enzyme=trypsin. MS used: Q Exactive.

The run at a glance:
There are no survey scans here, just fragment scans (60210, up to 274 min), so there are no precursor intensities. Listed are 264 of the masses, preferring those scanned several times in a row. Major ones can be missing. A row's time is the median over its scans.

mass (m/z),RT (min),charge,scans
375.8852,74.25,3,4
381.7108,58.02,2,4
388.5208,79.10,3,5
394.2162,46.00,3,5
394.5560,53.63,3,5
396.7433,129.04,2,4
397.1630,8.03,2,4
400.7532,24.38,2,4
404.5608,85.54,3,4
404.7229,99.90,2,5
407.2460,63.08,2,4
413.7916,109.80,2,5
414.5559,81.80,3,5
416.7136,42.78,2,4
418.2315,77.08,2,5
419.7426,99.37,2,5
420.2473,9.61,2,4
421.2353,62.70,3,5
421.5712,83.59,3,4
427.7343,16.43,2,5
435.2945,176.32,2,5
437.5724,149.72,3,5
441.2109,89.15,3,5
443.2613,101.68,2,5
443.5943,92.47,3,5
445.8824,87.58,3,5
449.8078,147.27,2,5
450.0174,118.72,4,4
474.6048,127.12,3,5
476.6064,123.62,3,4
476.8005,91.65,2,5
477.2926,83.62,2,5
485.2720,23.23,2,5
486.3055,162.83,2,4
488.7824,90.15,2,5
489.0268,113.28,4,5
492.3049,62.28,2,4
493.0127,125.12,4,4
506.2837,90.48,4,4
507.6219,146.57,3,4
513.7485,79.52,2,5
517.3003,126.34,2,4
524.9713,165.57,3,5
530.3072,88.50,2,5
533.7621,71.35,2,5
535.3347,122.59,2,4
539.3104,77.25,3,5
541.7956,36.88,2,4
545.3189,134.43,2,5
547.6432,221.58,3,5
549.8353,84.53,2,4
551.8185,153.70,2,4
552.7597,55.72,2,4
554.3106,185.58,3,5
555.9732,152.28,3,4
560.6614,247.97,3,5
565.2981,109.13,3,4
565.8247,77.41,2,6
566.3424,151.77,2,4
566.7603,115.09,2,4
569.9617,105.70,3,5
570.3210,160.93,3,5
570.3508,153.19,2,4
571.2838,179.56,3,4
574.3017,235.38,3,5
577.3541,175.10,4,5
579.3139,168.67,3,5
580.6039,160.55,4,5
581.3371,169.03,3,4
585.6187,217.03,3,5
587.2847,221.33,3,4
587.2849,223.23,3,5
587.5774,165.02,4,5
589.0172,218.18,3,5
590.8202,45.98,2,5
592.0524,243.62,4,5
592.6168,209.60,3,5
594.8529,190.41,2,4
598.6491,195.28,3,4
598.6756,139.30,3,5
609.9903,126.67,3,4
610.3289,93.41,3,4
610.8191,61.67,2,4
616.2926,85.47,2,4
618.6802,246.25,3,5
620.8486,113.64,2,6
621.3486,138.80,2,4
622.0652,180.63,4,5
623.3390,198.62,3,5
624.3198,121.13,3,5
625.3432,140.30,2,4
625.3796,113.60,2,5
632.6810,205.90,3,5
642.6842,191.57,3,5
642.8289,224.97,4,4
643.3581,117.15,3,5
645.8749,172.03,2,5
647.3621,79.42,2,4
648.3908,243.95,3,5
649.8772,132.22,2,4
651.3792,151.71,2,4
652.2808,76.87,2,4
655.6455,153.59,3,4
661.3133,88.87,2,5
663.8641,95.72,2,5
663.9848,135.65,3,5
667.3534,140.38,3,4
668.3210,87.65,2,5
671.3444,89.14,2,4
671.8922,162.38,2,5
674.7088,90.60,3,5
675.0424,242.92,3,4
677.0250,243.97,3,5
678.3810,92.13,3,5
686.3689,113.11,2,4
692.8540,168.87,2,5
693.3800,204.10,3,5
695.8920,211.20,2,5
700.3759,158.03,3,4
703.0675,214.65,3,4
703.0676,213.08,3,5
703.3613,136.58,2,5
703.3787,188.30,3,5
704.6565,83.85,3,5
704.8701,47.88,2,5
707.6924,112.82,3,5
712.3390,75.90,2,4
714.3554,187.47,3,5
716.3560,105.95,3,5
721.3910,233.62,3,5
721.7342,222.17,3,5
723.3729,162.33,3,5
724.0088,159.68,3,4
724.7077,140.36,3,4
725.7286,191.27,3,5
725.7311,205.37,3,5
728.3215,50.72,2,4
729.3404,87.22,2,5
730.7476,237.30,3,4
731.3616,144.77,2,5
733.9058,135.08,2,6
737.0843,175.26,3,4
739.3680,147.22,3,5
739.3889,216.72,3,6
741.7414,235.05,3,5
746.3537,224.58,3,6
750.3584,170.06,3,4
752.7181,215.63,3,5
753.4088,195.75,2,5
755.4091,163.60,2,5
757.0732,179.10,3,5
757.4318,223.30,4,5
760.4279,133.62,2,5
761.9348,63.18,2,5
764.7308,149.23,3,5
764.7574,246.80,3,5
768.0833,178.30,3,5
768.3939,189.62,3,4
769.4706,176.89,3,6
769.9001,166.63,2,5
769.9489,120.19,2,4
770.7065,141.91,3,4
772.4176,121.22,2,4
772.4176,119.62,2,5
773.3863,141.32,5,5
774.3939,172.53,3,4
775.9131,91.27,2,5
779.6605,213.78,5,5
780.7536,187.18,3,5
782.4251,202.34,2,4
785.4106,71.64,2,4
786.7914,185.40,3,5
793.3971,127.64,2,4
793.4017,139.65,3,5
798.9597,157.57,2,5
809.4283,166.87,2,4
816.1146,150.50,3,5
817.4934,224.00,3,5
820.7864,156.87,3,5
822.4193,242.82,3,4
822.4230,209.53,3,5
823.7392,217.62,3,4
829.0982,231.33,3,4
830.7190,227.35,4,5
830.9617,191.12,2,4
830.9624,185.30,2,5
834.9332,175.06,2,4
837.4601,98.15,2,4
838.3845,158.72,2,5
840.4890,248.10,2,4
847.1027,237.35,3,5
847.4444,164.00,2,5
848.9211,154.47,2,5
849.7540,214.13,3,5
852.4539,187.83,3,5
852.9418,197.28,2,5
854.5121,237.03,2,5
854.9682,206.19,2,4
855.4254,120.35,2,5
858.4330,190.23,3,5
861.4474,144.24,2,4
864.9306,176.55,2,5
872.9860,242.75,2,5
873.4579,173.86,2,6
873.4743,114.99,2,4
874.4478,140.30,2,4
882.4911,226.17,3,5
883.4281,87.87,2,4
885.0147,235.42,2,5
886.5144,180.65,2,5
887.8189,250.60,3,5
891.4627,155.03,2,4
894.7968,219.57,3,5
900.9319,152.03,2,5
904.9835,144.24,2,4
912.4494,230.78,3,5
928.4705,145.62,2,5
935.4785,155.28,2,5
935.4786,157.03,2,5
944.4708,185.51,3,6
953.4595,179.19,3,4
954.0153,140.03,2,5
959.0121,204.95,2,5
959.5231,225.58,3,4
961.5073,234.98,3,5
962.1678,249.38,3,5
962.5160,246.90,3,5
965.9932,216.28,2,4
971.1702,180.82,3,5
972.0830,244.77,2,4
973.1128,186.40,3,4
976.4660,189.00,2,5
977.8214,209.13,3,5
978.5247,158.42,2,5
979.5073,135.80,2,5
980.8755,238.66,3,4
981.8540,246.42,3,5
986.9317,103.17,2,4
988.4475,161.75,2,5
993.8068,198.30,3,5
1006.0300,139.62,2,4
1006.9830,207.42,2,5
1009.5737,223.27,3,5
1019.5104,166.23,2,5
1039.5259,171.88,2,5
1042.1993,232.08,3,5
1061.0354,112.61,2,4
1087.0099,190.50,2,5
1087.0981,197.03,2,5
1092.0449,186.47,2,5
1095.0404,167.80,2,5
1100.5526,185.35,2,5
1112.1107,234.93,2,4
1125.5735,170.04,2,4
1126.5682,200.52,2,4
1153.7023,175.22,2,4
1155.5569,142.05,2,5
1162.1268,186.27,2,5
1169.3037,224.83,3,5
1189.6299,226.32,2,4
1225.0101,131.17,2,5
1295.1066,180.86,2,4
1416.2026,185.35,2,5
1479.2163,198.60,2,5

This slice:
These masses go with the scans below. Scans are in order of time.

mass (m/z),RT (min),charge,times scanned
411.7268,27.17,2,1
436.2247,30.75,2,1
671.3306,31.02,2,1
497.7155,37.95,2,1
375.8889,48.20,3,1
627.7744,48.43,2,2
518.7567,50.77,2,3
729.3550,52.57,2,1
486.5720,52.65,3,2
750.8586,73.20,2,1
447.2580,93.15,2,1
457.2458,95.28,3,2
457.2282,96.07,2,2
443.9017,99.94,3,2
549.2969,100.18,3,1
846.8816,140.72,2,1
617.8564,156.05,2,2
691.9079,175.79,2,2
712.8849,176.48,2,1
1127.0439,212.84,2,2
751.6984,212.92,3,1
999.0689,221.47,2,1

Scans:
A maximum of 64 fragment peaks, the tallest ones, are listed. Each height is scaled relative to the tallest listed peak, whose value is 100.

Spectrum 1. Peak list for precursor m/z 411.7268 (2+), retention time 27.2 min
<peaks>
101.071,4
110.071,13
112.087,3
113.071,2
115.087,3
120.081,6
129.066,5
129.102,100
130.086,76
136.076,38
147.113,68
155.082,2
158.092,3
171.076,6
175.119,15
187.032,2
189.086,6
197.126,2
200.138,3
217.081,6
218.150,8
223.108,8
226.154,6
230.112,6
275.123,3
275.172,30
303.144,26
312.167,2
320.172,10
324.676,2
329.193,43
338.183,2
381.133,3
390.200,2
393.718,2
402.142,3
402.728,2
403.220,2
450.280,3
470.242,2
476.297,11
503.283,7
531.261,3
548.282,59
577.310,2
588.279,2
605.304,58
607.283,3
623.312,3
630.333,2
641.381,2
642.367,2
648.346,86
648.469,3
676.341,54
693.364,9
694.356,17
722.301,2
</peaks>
Plausible peptides:
1) YRLDGAK (almost certain)
Fragment ions: {"101.071": "GA-CO internal", "112.087": "Imm-R-NH3", "129.066": "GA internal", "129.102": "y1-H2O", "130.086": "y1-NH3", "136.076": "Imm-Y", "147.113": "y1", "200.138": "y2-H2O", "218.150": "y2", "275.172": "y3", "303.144": "b2-NH3", "320.172": "b2", "390.200": "y4", "503.283": "y5", "531.261": "b4-NH3", "548.282": "b4", "577.310": "a5", "588.279": "b5-NH3", "605.304": "b5", "648.346": "a6", "676.341": "b6"}

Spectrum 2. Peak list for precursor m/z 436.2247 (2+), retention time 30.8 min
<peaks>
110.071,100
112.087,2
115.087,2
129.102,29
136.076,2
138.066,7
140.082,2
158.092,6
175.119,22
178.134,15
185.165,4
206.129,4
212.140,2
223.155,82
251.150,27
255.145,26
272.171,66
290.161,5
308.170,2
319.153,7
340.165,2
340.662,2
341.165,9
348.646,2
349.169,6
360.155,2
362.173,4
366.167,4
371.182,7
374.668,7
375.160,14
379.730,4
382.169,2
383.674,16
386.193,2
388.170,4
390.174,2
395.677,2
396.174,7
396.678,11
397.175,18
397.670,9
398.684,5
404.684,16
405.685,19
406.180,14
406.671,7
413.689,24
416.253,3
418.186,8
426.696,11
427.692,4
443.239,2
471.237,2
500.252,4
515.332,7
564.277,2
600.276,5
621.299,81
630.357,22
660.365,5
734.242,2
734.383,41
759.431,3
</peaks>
Plausible peptides:
1) HIGYEPR (almost certain)
Fragment ions: {"110.071": "Imm-H", "112.087": "Imm-R-NH3", "136.076": "Imm-Y", "158.092": "y1-NH3", "175.119": "y1", "223.155": "a2", "251.150": "b2", "255.145": "y2-NH3", "272.171": "y2", "290.161": "b3-H2O", "308.170": "b3", "340.165": "b6-H2O++", "349.169": "b6++", "443.239": "a4", "471.237": "b4", "564.277": "y4", "600.276": "b5", "621.299": "y5", "734.383": "y6"}

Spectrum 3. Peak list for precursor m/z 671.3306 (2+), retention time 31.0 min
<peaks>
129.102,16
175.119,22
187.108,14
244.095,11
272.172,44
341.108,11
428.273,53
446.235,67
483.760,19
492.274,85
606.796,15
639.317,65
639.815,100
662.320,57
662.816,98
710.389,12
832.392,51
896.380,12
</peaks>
Plausible peptides: none found

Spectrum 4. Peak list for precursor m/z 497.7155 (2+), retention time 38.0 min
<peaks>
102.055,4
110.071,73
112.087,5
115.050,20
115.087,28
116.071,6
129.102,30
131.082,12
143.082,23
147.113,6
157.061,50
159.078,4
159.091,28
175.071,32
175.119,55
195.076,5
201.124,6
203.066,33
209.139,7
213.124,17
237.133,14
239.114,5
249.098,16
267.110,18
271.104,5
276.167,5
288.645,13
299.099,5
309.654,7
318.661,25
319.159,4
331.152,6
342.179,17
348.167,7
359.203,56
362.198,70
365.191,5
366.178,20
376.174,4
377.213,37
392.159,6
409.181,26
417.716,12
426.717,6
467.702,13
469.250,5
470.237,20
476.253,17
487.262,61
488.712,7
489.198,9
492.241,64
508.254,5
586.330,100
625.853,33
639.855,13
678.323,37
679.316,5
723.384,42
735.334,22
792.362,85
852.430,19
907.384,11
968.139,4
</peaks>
Plausible peptides:
1) SDGGWDTTR (almost certain)
Fragment ions: {"112.087": "Imm-R-NH3", "159.091": "Imm-W", "175.071": "a2", "175.119": "y1", "203.066": "b2", "276.167": "y2", "299.099": "b4-H2O", "331.152": "y5-NH3++", "359.203": "y3-H2O", "377.213": "y3", "488.712": "precursor-H2O++", "489.198": "precursor-NH3++", "492.241": "y4", "678.323": "y5", "735.334": "y6", "792.362": "y7", "907.384": "y8"}

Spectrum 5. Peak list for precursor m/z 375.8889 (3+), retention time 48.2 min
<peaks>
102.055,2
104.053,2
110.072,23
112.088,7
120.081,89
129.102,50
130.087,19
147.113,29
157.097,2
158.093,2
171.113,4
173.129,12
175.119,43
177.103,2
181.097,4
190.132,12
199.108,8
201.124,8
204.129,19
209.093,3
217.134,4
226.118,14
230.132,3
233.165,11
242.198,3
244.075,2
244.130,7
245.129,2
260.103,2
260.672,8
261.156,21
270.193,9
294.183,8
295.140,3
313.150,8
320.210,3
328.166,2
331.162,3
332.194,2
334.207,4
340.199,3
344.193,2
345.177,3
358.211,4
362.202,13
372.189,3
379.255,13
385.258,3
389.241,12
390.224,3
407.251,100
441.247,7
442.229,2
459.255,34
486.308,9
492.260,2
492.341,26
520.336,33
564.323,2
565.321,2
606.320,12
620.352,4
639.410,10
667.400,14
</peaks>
Plausible peptides:
1) RLHIFPTNK (almost certain)
Fragment ions: {"110.072": "Imm-H", "112.088": "Imm-R-NH3", "120.081": "Imm-F", "129.102": "y1-H2O", "130.087": "y1-NH3", "147.113": "y1", "171.113": "PT-CO internal", "181.097": "PT-H2O internal", "199.108": "PT internal", "204.129": "b3++", "217.134": "FP-CO internal", "230.132": "y4++", "242.198": "a2", "244.130": "y2-NH3", "245.129": "FP internal", "260.672": "b4++", "261.156": "y2", "270.193": "b2", "295.140": "PTN-H2O internal", "313.150": "PTN internal", "334.207": "b5++", "344.193": "y3-H2O", "345.177": "y3-NH3", "358.211": "IFP internal", "362.202": "y3", "379.255": "a3", "389.241": "b3-H2O", "390.224": "b3-NH3", "407.251": "b3", "441.247": "y4-H2O", "442.229": "y4-NH3", "459.255": "y4", "492.341": "a4", "520.336": "b4", "606.320": "y5", "639.410": "a5", "667.400": "b5"}

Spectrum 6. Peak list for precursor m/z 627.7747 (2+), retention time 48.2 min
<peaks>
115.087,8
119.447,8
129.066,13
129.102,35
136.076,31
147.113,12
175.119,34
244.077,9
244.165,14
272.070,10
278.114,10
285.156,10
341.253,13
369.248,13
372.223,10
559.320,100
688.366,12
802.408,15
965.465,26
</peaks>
Plausible peptides:
1) EC[Carbamidomethyl]YNEPSSLR (almost certain)
Fragment ions: {"136.076": "Imm-Y", "175.119": "y1", "272.070": "b2-H2O", "278.114": "YN internal", "559.320": "y5", "688.366": "y6", "802.408": "y7", "965.465": "y8"}

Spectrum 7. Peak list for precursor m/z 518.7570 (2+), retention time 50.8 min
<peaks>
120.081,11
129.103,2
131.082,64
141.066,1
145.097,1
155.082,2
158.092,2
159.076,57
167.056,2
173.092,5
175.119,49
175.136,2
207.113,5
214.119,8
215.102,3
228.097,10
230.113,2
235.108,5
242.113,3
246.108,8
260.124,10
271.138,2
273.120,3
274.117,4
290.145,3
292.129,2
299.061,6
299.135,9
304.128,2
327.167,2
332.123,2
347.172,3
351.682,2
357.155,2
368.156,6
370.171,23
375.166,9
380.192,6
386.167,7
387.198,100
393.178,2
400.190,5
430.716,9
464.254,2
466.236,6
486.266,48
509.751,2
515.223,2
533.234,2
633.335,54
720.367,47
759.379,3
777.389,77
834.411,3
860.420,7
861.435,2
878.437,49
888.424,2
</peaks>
Plausible peptides:
1) SATGSFVPDR (almost certain)
Fragment ions: {"120.081": "Imm-F", "131.082": "a2", "141.066": "b2-H2O", "145.097": "AT-CO internal", "155.082": "AT-H2O internal", "158.092": "y1-NH3", "159.076": "b2", "173.092": "AT internal", "175.119": "y1", "207.113": "SF-CO internal", "228.097": "TGS-H2O internal", "230.113": "ATG internal", "235.108": "SF internal", "242.113": "b3-H2O", "246.108": "TGS internal", "260.124": "b3", "273.120": "y2-NH3", "274.117": "GSF-H2O internal", "290.145": "y2", "292.129": "GSF internal", "299.135": "b4-H2O", "351.682": "y6-H2O++", "370.171": "y3-NH3", "380.192": "y7-H2O++", "386.167": "b5-H2O", "387.198": "y3", "393.178": "TGSF internal", "430.716": "y8-H2O++", "466.236": "y9-H2O++", "486.266": "y4", "509.751": "precursor-H2O++", "533.234": "b6-H2O", "633.335": "y5", "720.367": "y6", "759.379": "y7-H2O", "777.389": "y7", "860.420": "y8-H2O", "878.437": "y8"}

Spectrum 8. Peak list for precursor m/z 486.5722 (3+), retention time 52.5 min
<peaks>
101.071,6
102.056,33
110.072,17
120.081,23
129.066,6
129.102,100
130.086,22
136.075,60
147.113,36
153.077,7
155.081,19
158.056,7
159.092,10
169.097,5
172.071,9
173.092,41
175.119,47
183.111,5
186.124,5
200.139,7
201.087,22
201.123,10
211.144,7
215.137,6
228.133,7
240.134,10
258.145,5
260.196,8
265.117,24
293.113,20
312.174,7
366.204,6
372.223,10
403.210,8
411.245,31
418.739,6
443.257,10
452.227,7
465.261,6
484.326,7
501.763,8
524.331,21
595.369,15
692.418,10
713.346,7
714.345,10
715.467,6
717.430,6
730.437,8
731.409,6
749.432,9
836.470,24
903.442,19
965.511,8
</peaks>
Plausible peptides:
1) AEYEESGPAIVHR (almost certain)
Fragment ions: {"102.056": "Imm-E", "110.072": "Imm-H", "136.075": "Imm-Y", "173.092": "a2", "175.119": "y1", "201.087": "b2", "312.174": "y2", "411.245": "y3", "418.739": "y8++", "524.331": "y4", "595.369": "y5", "692.418": "y6", "749.432": "y7", "836.470": "y8", "965.511": "y9"}

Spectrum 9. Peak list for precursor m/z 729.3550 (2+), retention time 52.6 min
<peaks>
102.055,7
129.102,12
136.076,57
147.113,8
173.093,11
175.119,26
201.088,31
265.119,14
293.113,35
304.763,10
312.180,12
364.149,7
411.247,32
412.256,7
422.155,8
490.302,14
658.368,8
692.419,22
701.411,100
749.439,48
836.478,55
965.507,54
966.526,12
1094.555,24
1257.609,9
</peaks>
The same neutral mass as scan 8, at another charge and at about the same time. The peaks in common include scan 8's b2, y1, y2, y3, y6, y7, y8 and y9.
Plausible peptides:
1) AEYEESGPAIVHR (almost certain)
Fragment ions: {"102.055": "Imm-E", "136.076": "Imm-Y", "173.093": "a2", "175.119": "y1", "201.088": "b2", "265.119": "EY-CO internal", "293.113": "EY internal", "312.180": "y2", "364.149": "b3", "411.247": "y3", "422.155": "EYE internal", "692.419": "y6", "749.439": "y7", "836.478": "y8", "965.507": "y9", "1094.555": "y10", "1257.609": "y11"}

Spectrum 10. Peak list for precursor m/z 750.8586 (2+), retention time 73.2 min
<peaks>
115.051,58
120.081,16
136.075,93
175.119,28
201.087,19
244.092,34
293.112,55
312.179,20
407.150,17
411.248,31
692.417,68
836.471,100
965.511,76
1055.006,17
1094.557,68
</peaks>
Against scan 9, this peptide measures about 43.01 Da heavier. Recurring here: that scan's y1, y2, y3, y6, y8, y9 and y10. Moved by the same mass: scan 9's b2 to 244.092, b3 to 407.150.
Plausible peptides:
1) [Carbamyl]-AEYEESGPAIVHR (highly likely)
Fragment ions: {"115.051": "b1", "136.075": "Imm-Y", "175.119": "y1", "244.092": "b2", "293.112": "EY internal", "312.179": "y2", "407.150": "b3", "411.248": "y3", "692.417": "y6", "836.471": "y8", "965.511": "y9", "1094.557": "y10"}

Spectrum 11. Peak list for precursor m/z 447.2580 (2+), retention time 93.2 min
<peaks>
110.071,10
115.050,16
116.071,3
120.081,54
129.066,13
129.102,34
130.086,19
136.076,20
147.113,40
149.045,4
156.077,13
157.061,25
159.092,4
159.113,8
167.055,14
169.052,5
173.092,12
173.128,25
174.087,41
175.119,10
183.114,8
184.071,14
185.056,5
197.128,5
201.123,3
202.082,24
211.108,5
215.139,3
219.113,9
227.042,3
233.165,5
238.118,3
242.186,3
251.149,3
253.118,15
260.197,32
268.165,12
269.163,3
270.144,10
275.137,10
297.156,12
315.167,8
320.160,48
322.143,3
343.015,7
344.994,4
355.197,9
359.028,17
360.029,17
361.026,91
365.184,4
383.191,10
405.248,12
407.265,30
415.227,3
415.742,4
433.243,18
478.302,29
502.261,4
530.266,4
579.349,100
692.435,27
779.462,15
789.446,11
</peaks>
Plausible peptides:
1) NSITAFIK (almost certain)
Fragment ions: {"120.081": "Imm-F", "129.102": "y1-H2O", "130.086": "y1-NH3", "147.113": "y1", "173.092": "TA internal", "173.128": "SI-CO internal", "174.087": "a2", "183.114": "SI-H2O internal", "184.071": "b2-H2O", "185.056": "b2-NH3", "197.128": "IT-H2O internal", "201.123": "SI internal", "202.082": "b2", "215.139": "IT internal", "219.113": "AF internal", "242.186": "y2-H2O", "260.197": "y2", "297.156": "b3-H2O", "315.167": "b3", "320.160": "TAF internal", "407.265": "y3", "433.243": "ITAF internal", "478.302": "y4", "579.349": "y5", "692.435": "y6", "779.462": "y7"}

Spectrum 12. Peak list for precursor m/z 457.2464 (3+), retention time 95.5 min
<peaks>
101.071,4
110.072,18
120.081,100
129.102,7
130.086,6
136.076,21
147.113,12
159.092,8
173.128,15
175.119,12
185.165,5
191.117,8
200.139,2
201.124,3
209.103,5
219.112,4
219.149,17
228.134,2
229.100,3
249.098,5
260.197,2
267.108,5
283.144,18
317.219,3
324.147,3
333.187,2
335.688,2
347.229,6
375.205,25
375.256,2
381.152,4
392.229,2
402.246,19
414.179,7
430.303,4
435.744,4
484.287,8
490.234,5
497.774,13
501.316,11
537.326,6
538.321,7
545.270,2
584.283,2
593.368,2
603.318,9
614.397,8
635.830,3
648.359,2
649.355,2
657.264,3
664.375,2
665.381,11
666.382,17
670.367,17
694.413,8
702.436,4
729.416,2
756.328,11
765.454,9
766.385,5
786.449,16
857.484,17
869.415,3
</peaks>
Plausible peptides:
1) VFEHAGDLVNIR (almost certain)
Fragment ions: {"110.072": "Imm-H", "120.081": "Imm-F", "175.119": "y1", "200.139": "NI-CO internal", "209.103": "HA internal", "219.149": "a2", "228.134": "NI internal", "249.098": "EH-H2O internal", "267.108": "EH internal", "381.152": "HAGD internal", "402.246": "y3", "414.179": "FEH internal", "484.287": "y4-NH3", "497.774": "y9++", "501.316": "y4", "584.283": "b5", "614.397": "y5", "635.830": "y11++", "756.328": "b7", "786.449": "y7", "857.484": "y8", "869.415": "b8"}
Likely co-fragmented peptide: FYIDPMK, 2+, precursor 457.23. Ions: y1 147.113, y3 375.205, y4 490.234, y5 603.318, y6 766.385

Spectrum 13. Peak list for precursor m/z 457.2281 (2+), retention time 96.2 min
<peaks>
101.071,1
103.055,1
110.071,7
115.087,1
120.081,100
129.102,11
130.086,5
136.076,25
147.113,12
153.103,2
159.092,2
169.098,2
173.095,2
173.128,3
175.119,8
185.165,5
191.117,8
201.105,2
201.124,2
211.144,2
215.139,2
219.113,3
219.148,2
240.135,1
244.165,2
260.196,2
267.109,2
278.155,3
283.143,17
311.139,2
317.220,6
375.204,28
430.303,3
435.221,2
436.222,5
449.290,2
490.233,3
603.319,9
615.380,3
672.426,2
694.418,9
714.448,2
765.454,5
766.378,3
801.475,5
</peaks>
Plausible peptides:
1) FYIDPMK (almost certain)
Fragment ions: {"120.081": "Imm-F", "129.102": "y1-H2O", "130.086": "y1-NH3", "136.076": "Imm-Y", "147.113": "y1", "278.155": "y2", "283.143": "a2", "311.139": "b2", "375.204": "y3", "490.233": "y4", "603.319": "y5", "766.378": "y6"}

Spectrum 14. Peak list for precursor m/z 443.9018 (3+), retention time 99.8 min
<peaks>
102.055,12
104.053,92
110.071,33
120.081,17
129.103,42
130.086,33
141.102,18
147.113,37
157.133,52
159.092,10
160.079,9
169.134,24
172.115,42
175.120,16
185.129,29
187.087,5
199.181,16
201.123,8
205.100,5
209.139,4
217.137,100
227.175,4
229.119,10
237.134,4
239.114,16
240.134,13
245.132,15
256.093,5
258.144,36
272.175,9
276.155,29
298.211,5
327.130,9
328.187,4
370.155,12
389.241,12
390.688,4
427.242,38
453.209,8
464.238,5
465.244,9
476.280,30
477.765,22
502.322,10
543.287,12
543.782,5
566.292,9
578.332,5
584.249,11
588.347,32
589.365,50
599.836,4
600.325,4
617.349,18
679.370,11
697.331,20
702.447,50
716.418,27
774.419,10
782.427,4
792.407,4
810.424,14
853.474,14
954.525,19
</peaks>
Plausible peptides:
1) MLMTHVDLIEK (almost certain)
Fragment ions: {"102.055": "Imm-E", "104.053": "Imm-M", "110.071": "Imm-H", "129.103": "y1-H2O", "130.086": "y1-NH3", "147.113": "y1", "199.181": "LI-CO internal", "201.123": "DL-CO internal", "209.139": "HV-CO internal", "217.137": "a2", "227.175": "LI internal", "229.119": "DL internal", "237.134": "HV internal", "239.114": "TH internal", "245.132": "b2", "258.144": "y2-H2O", "276.155": "y2", "328.187": "VDL internal", "370.155": "MTH internal", "389.241": "y3", "427.242": "y7++", "453.209": "THVD internal", "465.244": "HVDL internal", "477.765": "y8++", "502.322": "y4", "543.287": "y9++", "600.325": "y5-NH3", "617.349": "y5", "716.418": "y6", "853.474": "y7", "954.525": "y8"}

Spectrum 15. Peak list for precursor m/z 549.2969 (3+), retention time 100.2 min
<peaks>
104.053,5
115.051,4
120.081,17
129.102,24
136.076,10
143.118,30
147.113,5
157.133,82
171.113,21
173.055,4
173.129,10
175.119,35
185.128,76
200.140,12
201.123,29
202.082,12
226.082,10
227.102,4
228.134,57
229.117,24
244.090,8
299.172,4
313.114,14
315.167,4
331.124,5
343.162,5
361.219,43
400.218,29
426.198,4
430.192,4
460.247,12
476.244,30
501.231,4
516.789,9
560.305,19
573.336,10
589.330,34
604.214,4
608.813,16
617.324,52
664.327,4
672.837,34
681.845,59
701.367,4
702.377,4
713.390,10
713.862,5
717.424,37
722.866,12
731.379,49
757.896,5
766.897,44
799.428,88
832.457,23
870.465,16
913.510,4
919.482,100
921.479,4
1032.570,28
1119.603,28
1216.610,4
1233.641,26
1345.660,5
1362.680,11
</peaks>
Plausible peptides:
1) IAVENSLSDKLDSVR (almost certain)
Fragment ions: {"143.118": "AV-CO internal", "157.133": "a2", "171.113": "AV internal", "173.129": "SL-CO internal", "175.119": "y1", "185.128": "b2", "201.123": "SL internal", "202.082": "NS internal", "226.082": "EN-H2O internal", "229.117": "VE internal", "244.090": "EN internal", "313.114": "ENS-H2O internal", "315.167": "NSL internal", "331.124": "ENS internal", "343.162": "VEN internal", "361.219": "y3", "430.192": "VENS internal", "460.247": "y8++", "476.244": "y4", "516.789": "y9++", "560.305": "y10++", "589.330": "y5", "608.813": "y11-NH3++", "617.324": "y11++", "672.837": "y12-H2O++", "681.845": "y12++", "717.424": "y6", "722.866": "y13-NH3++", "731.379": "y13++", "757.896": "y14-H2O++", "766.897": "y14++", "832.457": "y7", "919.482": "y8", "1032.570": "y9", "1119.603": "y10", "1216.610": "y11-NH3", "1233.641": "y11", "1345.660": "y12-NH3", "1362.680": "y12"}

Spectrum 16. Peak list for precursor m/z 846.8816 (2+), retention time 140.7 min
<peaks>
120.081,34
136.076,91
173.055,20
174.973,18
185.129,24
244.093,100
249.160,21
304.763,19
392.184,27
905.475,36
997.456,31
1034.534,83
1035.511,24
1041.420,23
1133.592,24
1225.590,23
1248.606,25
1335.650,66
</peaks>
Plausible peptides: not identified

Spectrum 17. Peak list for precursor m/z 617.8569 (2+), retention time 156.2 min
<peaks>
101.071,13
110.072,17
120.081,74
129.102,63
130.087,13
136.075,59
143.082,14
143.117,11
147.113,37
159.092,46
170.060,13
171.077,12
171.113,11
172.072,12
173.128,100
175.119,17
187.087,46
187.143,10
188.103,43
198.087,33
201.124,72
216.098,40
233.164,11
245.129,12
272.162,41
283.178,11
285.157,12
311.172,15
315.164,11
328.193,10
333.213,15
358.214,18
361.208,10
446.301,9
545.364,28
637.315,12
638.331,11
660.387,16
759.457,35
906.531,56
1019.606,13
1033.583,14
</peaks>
Plausible peptides:
1) NTLFVDVLSVK (almost certain)
Fragment ions: {"120.081": "Imm-F", "129.102": "y1-H2O", "130.087": "y1-NH3", "147.113": "y1", "188.103": "a2", "198.087": "b2-H2O", "216.098": "b2", "311.172": "b3-H2O", "333.213": "y3", "446.301": "y4", "545.364": "y5", "660.387": "y6", "759.457": "y7", "906.531": "y8", "1019.606": "y9"}

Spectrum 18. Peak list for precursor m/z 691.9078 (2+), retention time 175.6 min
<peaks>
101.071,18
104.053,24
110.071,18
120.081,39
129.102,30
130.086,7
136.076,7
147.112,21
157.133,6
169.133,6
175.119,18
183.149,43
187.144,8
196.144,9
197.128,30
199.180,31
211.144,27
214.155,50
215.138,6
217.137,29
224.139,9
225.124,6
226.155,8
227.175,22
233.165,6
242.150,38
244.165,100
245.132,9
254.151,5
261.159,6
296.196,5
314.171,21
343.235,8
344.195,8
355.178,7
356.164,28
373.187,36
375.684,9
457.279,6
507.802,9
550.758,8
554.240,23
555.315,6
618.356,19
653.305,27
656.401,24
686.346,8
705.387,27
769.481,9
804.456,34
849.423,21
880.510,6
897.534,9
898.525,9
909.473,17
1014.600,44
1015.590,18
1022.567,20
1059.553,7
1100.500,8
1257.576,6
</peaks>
Plausible peptides:
1) QLMIQIAELVPK (almost certain)
Fragment ions: {"101.071": "a1", "104.053": "Imm-M", "129.102": "y1-H2O", "130.086": "y1-NH3", "147.112": "y1", "214.155": "a2", "224.139": "b2-H2O", "225.124": "b2-NH3", "226.155": "y2-H2O", "242.150": "b2", "244.165": "y2", "314.171": "IAE internal", "343.235": "y3", "355.178": "b3-H2O", "356.164": "b3-NH3", "373.187": "b3", "656.401": "y6", "769.481": "y7", "880.510": "y8-NH3", "897.534": "y8", "909.473": "b8-H2O", "1022.567": "b9-H2O"}

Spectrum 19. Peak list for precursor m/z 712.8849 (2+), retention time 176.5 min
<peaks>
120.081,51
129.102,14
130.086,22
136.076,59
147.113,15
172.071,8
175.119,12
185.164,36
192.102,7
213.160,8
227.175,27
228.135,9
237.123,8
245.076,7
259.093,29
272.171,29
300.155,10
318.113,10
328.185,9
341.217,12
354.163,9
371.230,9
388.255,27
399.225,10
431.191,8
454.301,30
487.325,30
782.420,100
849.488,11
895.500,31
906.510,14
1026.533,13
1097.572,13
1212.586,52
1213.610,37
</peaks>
Plausible peptides:
1) VLDAMLPFYLSR (almost certain)
Fragment ions: {"120.081": "Imm-F", "136.076": "Imm-Y", "175.119": "y1", "185.164": "a2", "213.160": "b2", "300.155": "LDA internal", "318.113": "DAM internal", "328.185": "b3", "371.230": "a4", "399.225": "b4", "431.191": "LDAM internal", "782.420": "y6", "895.500": "y7", "1026.533": "y8", "1097.572": "y9", "1212.586": "y10"}

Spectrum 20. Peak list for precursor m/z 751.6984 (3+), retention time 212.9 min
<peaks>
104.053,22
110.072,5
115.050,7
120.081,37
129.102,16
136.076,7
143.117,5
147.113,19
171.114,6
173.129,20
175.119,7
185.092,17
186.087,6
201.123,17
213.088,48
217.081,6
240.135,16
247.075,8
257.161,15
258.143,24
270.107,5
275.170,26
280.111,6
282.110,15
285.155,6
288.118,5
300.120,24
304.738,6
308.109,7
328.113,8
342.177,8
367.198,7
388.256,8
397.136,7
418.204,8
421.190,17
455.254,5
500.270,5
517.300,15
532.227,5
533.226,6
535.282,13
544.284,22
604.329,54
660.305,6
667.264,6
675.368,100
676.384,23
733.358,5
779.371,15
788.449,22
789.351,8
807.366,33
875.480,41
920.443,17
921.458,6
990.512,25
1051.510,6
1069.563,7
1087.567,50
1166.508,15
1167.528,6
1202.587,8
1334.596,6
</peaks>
Plausible peptides:
1) LSGLEC[Carbamidomethyl]FLMDPDSLASELQK (almost certain)
Fragment ions: {"104.053": "Imm-M", "120.081": "Imm-F", "129.102": "y1-H2O", "143.117": "GL-CO internal", "147.113": "y1", "171.114": "GL internal", "173.129": "a2", "185.092": "DP-CO internal", "201.123": "b2", "213.088": "DP internal", "217.081": "SE internal", "240.135": "b3-H2O", "247.075": "MD internal", "257.161": "y2-H2O", "258.143": "b3", "270.107": "ASE-H2O internal", "275.170": "y2", "280.111": "C[Carbamidomethyl]F-CO internal", "282.110": "PDS-H2O internal", "288.118": "ASE internal", "300.120": "PDS internal", "308.109": "C[Carbamidomethyl]F internal", "328.113": "DPD internal", "388.256": "y3", "421.190": "C[Carbamidomethyl]FL internal", "500.270": "b5", "517.300": "y4", "535.282": "y10-H2O++", "544.284": "y10++", "604.329": "y5", "660.305": "b6", "675.368": "y6", "779.371": "a7", "788.449": "y7", "789.351": "b7-H2O", "807.366": "b7", "875.480": "y8", "920.443": "b8", "990.512": "y9", "1051.510": "b9", "1069.563": "y10-H2O", "1087.567": "y10", "1166.508": "b10", "1202.587": "y11"}

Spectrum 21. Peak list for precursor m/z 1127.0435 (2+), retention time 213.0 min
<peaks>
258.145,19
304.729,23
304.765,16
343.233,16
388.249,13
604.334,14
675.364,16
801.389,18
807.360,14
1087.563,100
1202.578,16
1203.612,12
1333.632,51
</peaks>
Same neutral mass as scan 20, at another charge and at about the same time. Recurring here: that scan's b3, b7, y3, y5, y6, y10 and y11.
Plausible peptides:
1) LSGLEC[Carbamidomethyl]FLMDPDSLASELQK (highly likely)
Fragment ions: {"258.145": "b3", "388.249": "y3", "604.334": "y5", "675.364": "y6", "807.360": "b7", "1087.563": "y10", "1202.578": "y11", "1333.632": "y12"}

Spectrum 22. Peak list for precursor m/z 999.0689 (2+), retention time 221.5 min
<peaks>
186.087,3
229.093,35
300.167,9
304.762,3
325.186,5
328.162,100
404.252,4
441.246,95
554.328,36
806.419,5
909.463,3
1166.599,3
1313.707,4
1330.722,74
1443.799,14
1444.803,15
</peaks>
Plausible peptides:
1) [Carbamyl]-GQVLLIPVQSLSDTVGSLK (about even)
Fragment ions: {"229.093": "b2", "300.167": "a3", "325.186": "PVQ internal", "328.162": "b3", "404.252": "y4", "441.246": "b4", "554.328": "b5", "806.419": "y8", "1313.707": "y13-NH3", "1330.722": "y13", "1443.799": "y14", "1444.803": "y14 isotope"}

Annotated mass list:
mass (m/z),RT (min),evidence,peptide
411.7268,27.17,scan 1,YRLDGAK
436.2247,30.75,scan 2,HIGYEPR
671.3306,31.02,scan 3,unknown
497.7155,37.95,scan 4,SDGGWDTTR
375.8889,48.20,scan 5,RLHIFPTNK
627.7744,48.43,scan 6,EC[Carbamidomethyl]YNEPSSLR
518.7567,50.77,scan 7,SATGSFVPDR
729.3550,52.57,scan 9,AEYEESGPAIVHR
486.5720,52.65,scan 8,AEYEESGPAIVHR
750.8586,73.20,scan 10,[Carbamyl]-AEYEESGPAIVHR
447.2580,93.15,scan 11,NSITAFIK
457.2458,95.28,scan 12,VFEHAGDLVNIR
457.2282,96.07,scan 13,FYIDPMK
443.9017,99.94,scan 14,MLMTHVDLIEK
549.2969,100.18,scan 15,IAVENSLSDKLDSVR
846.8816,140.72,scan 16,unknown
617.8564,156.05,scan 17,NTLFVDVLSVK
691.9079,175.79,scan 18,QLMIQIAELVPK
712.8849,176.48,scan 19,VLDAMLPFYLSR
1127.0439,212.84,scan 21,LSGLEC[Carbamidomethyl]FLMDPDSLASELQK
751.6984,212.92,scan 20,LSGLEC[Carbamidomethyl]FLMDPDSLASELQK
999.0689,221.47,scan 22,[Carbamyl]-GQVLLIPVQSLSDTVGSLK (only a guess)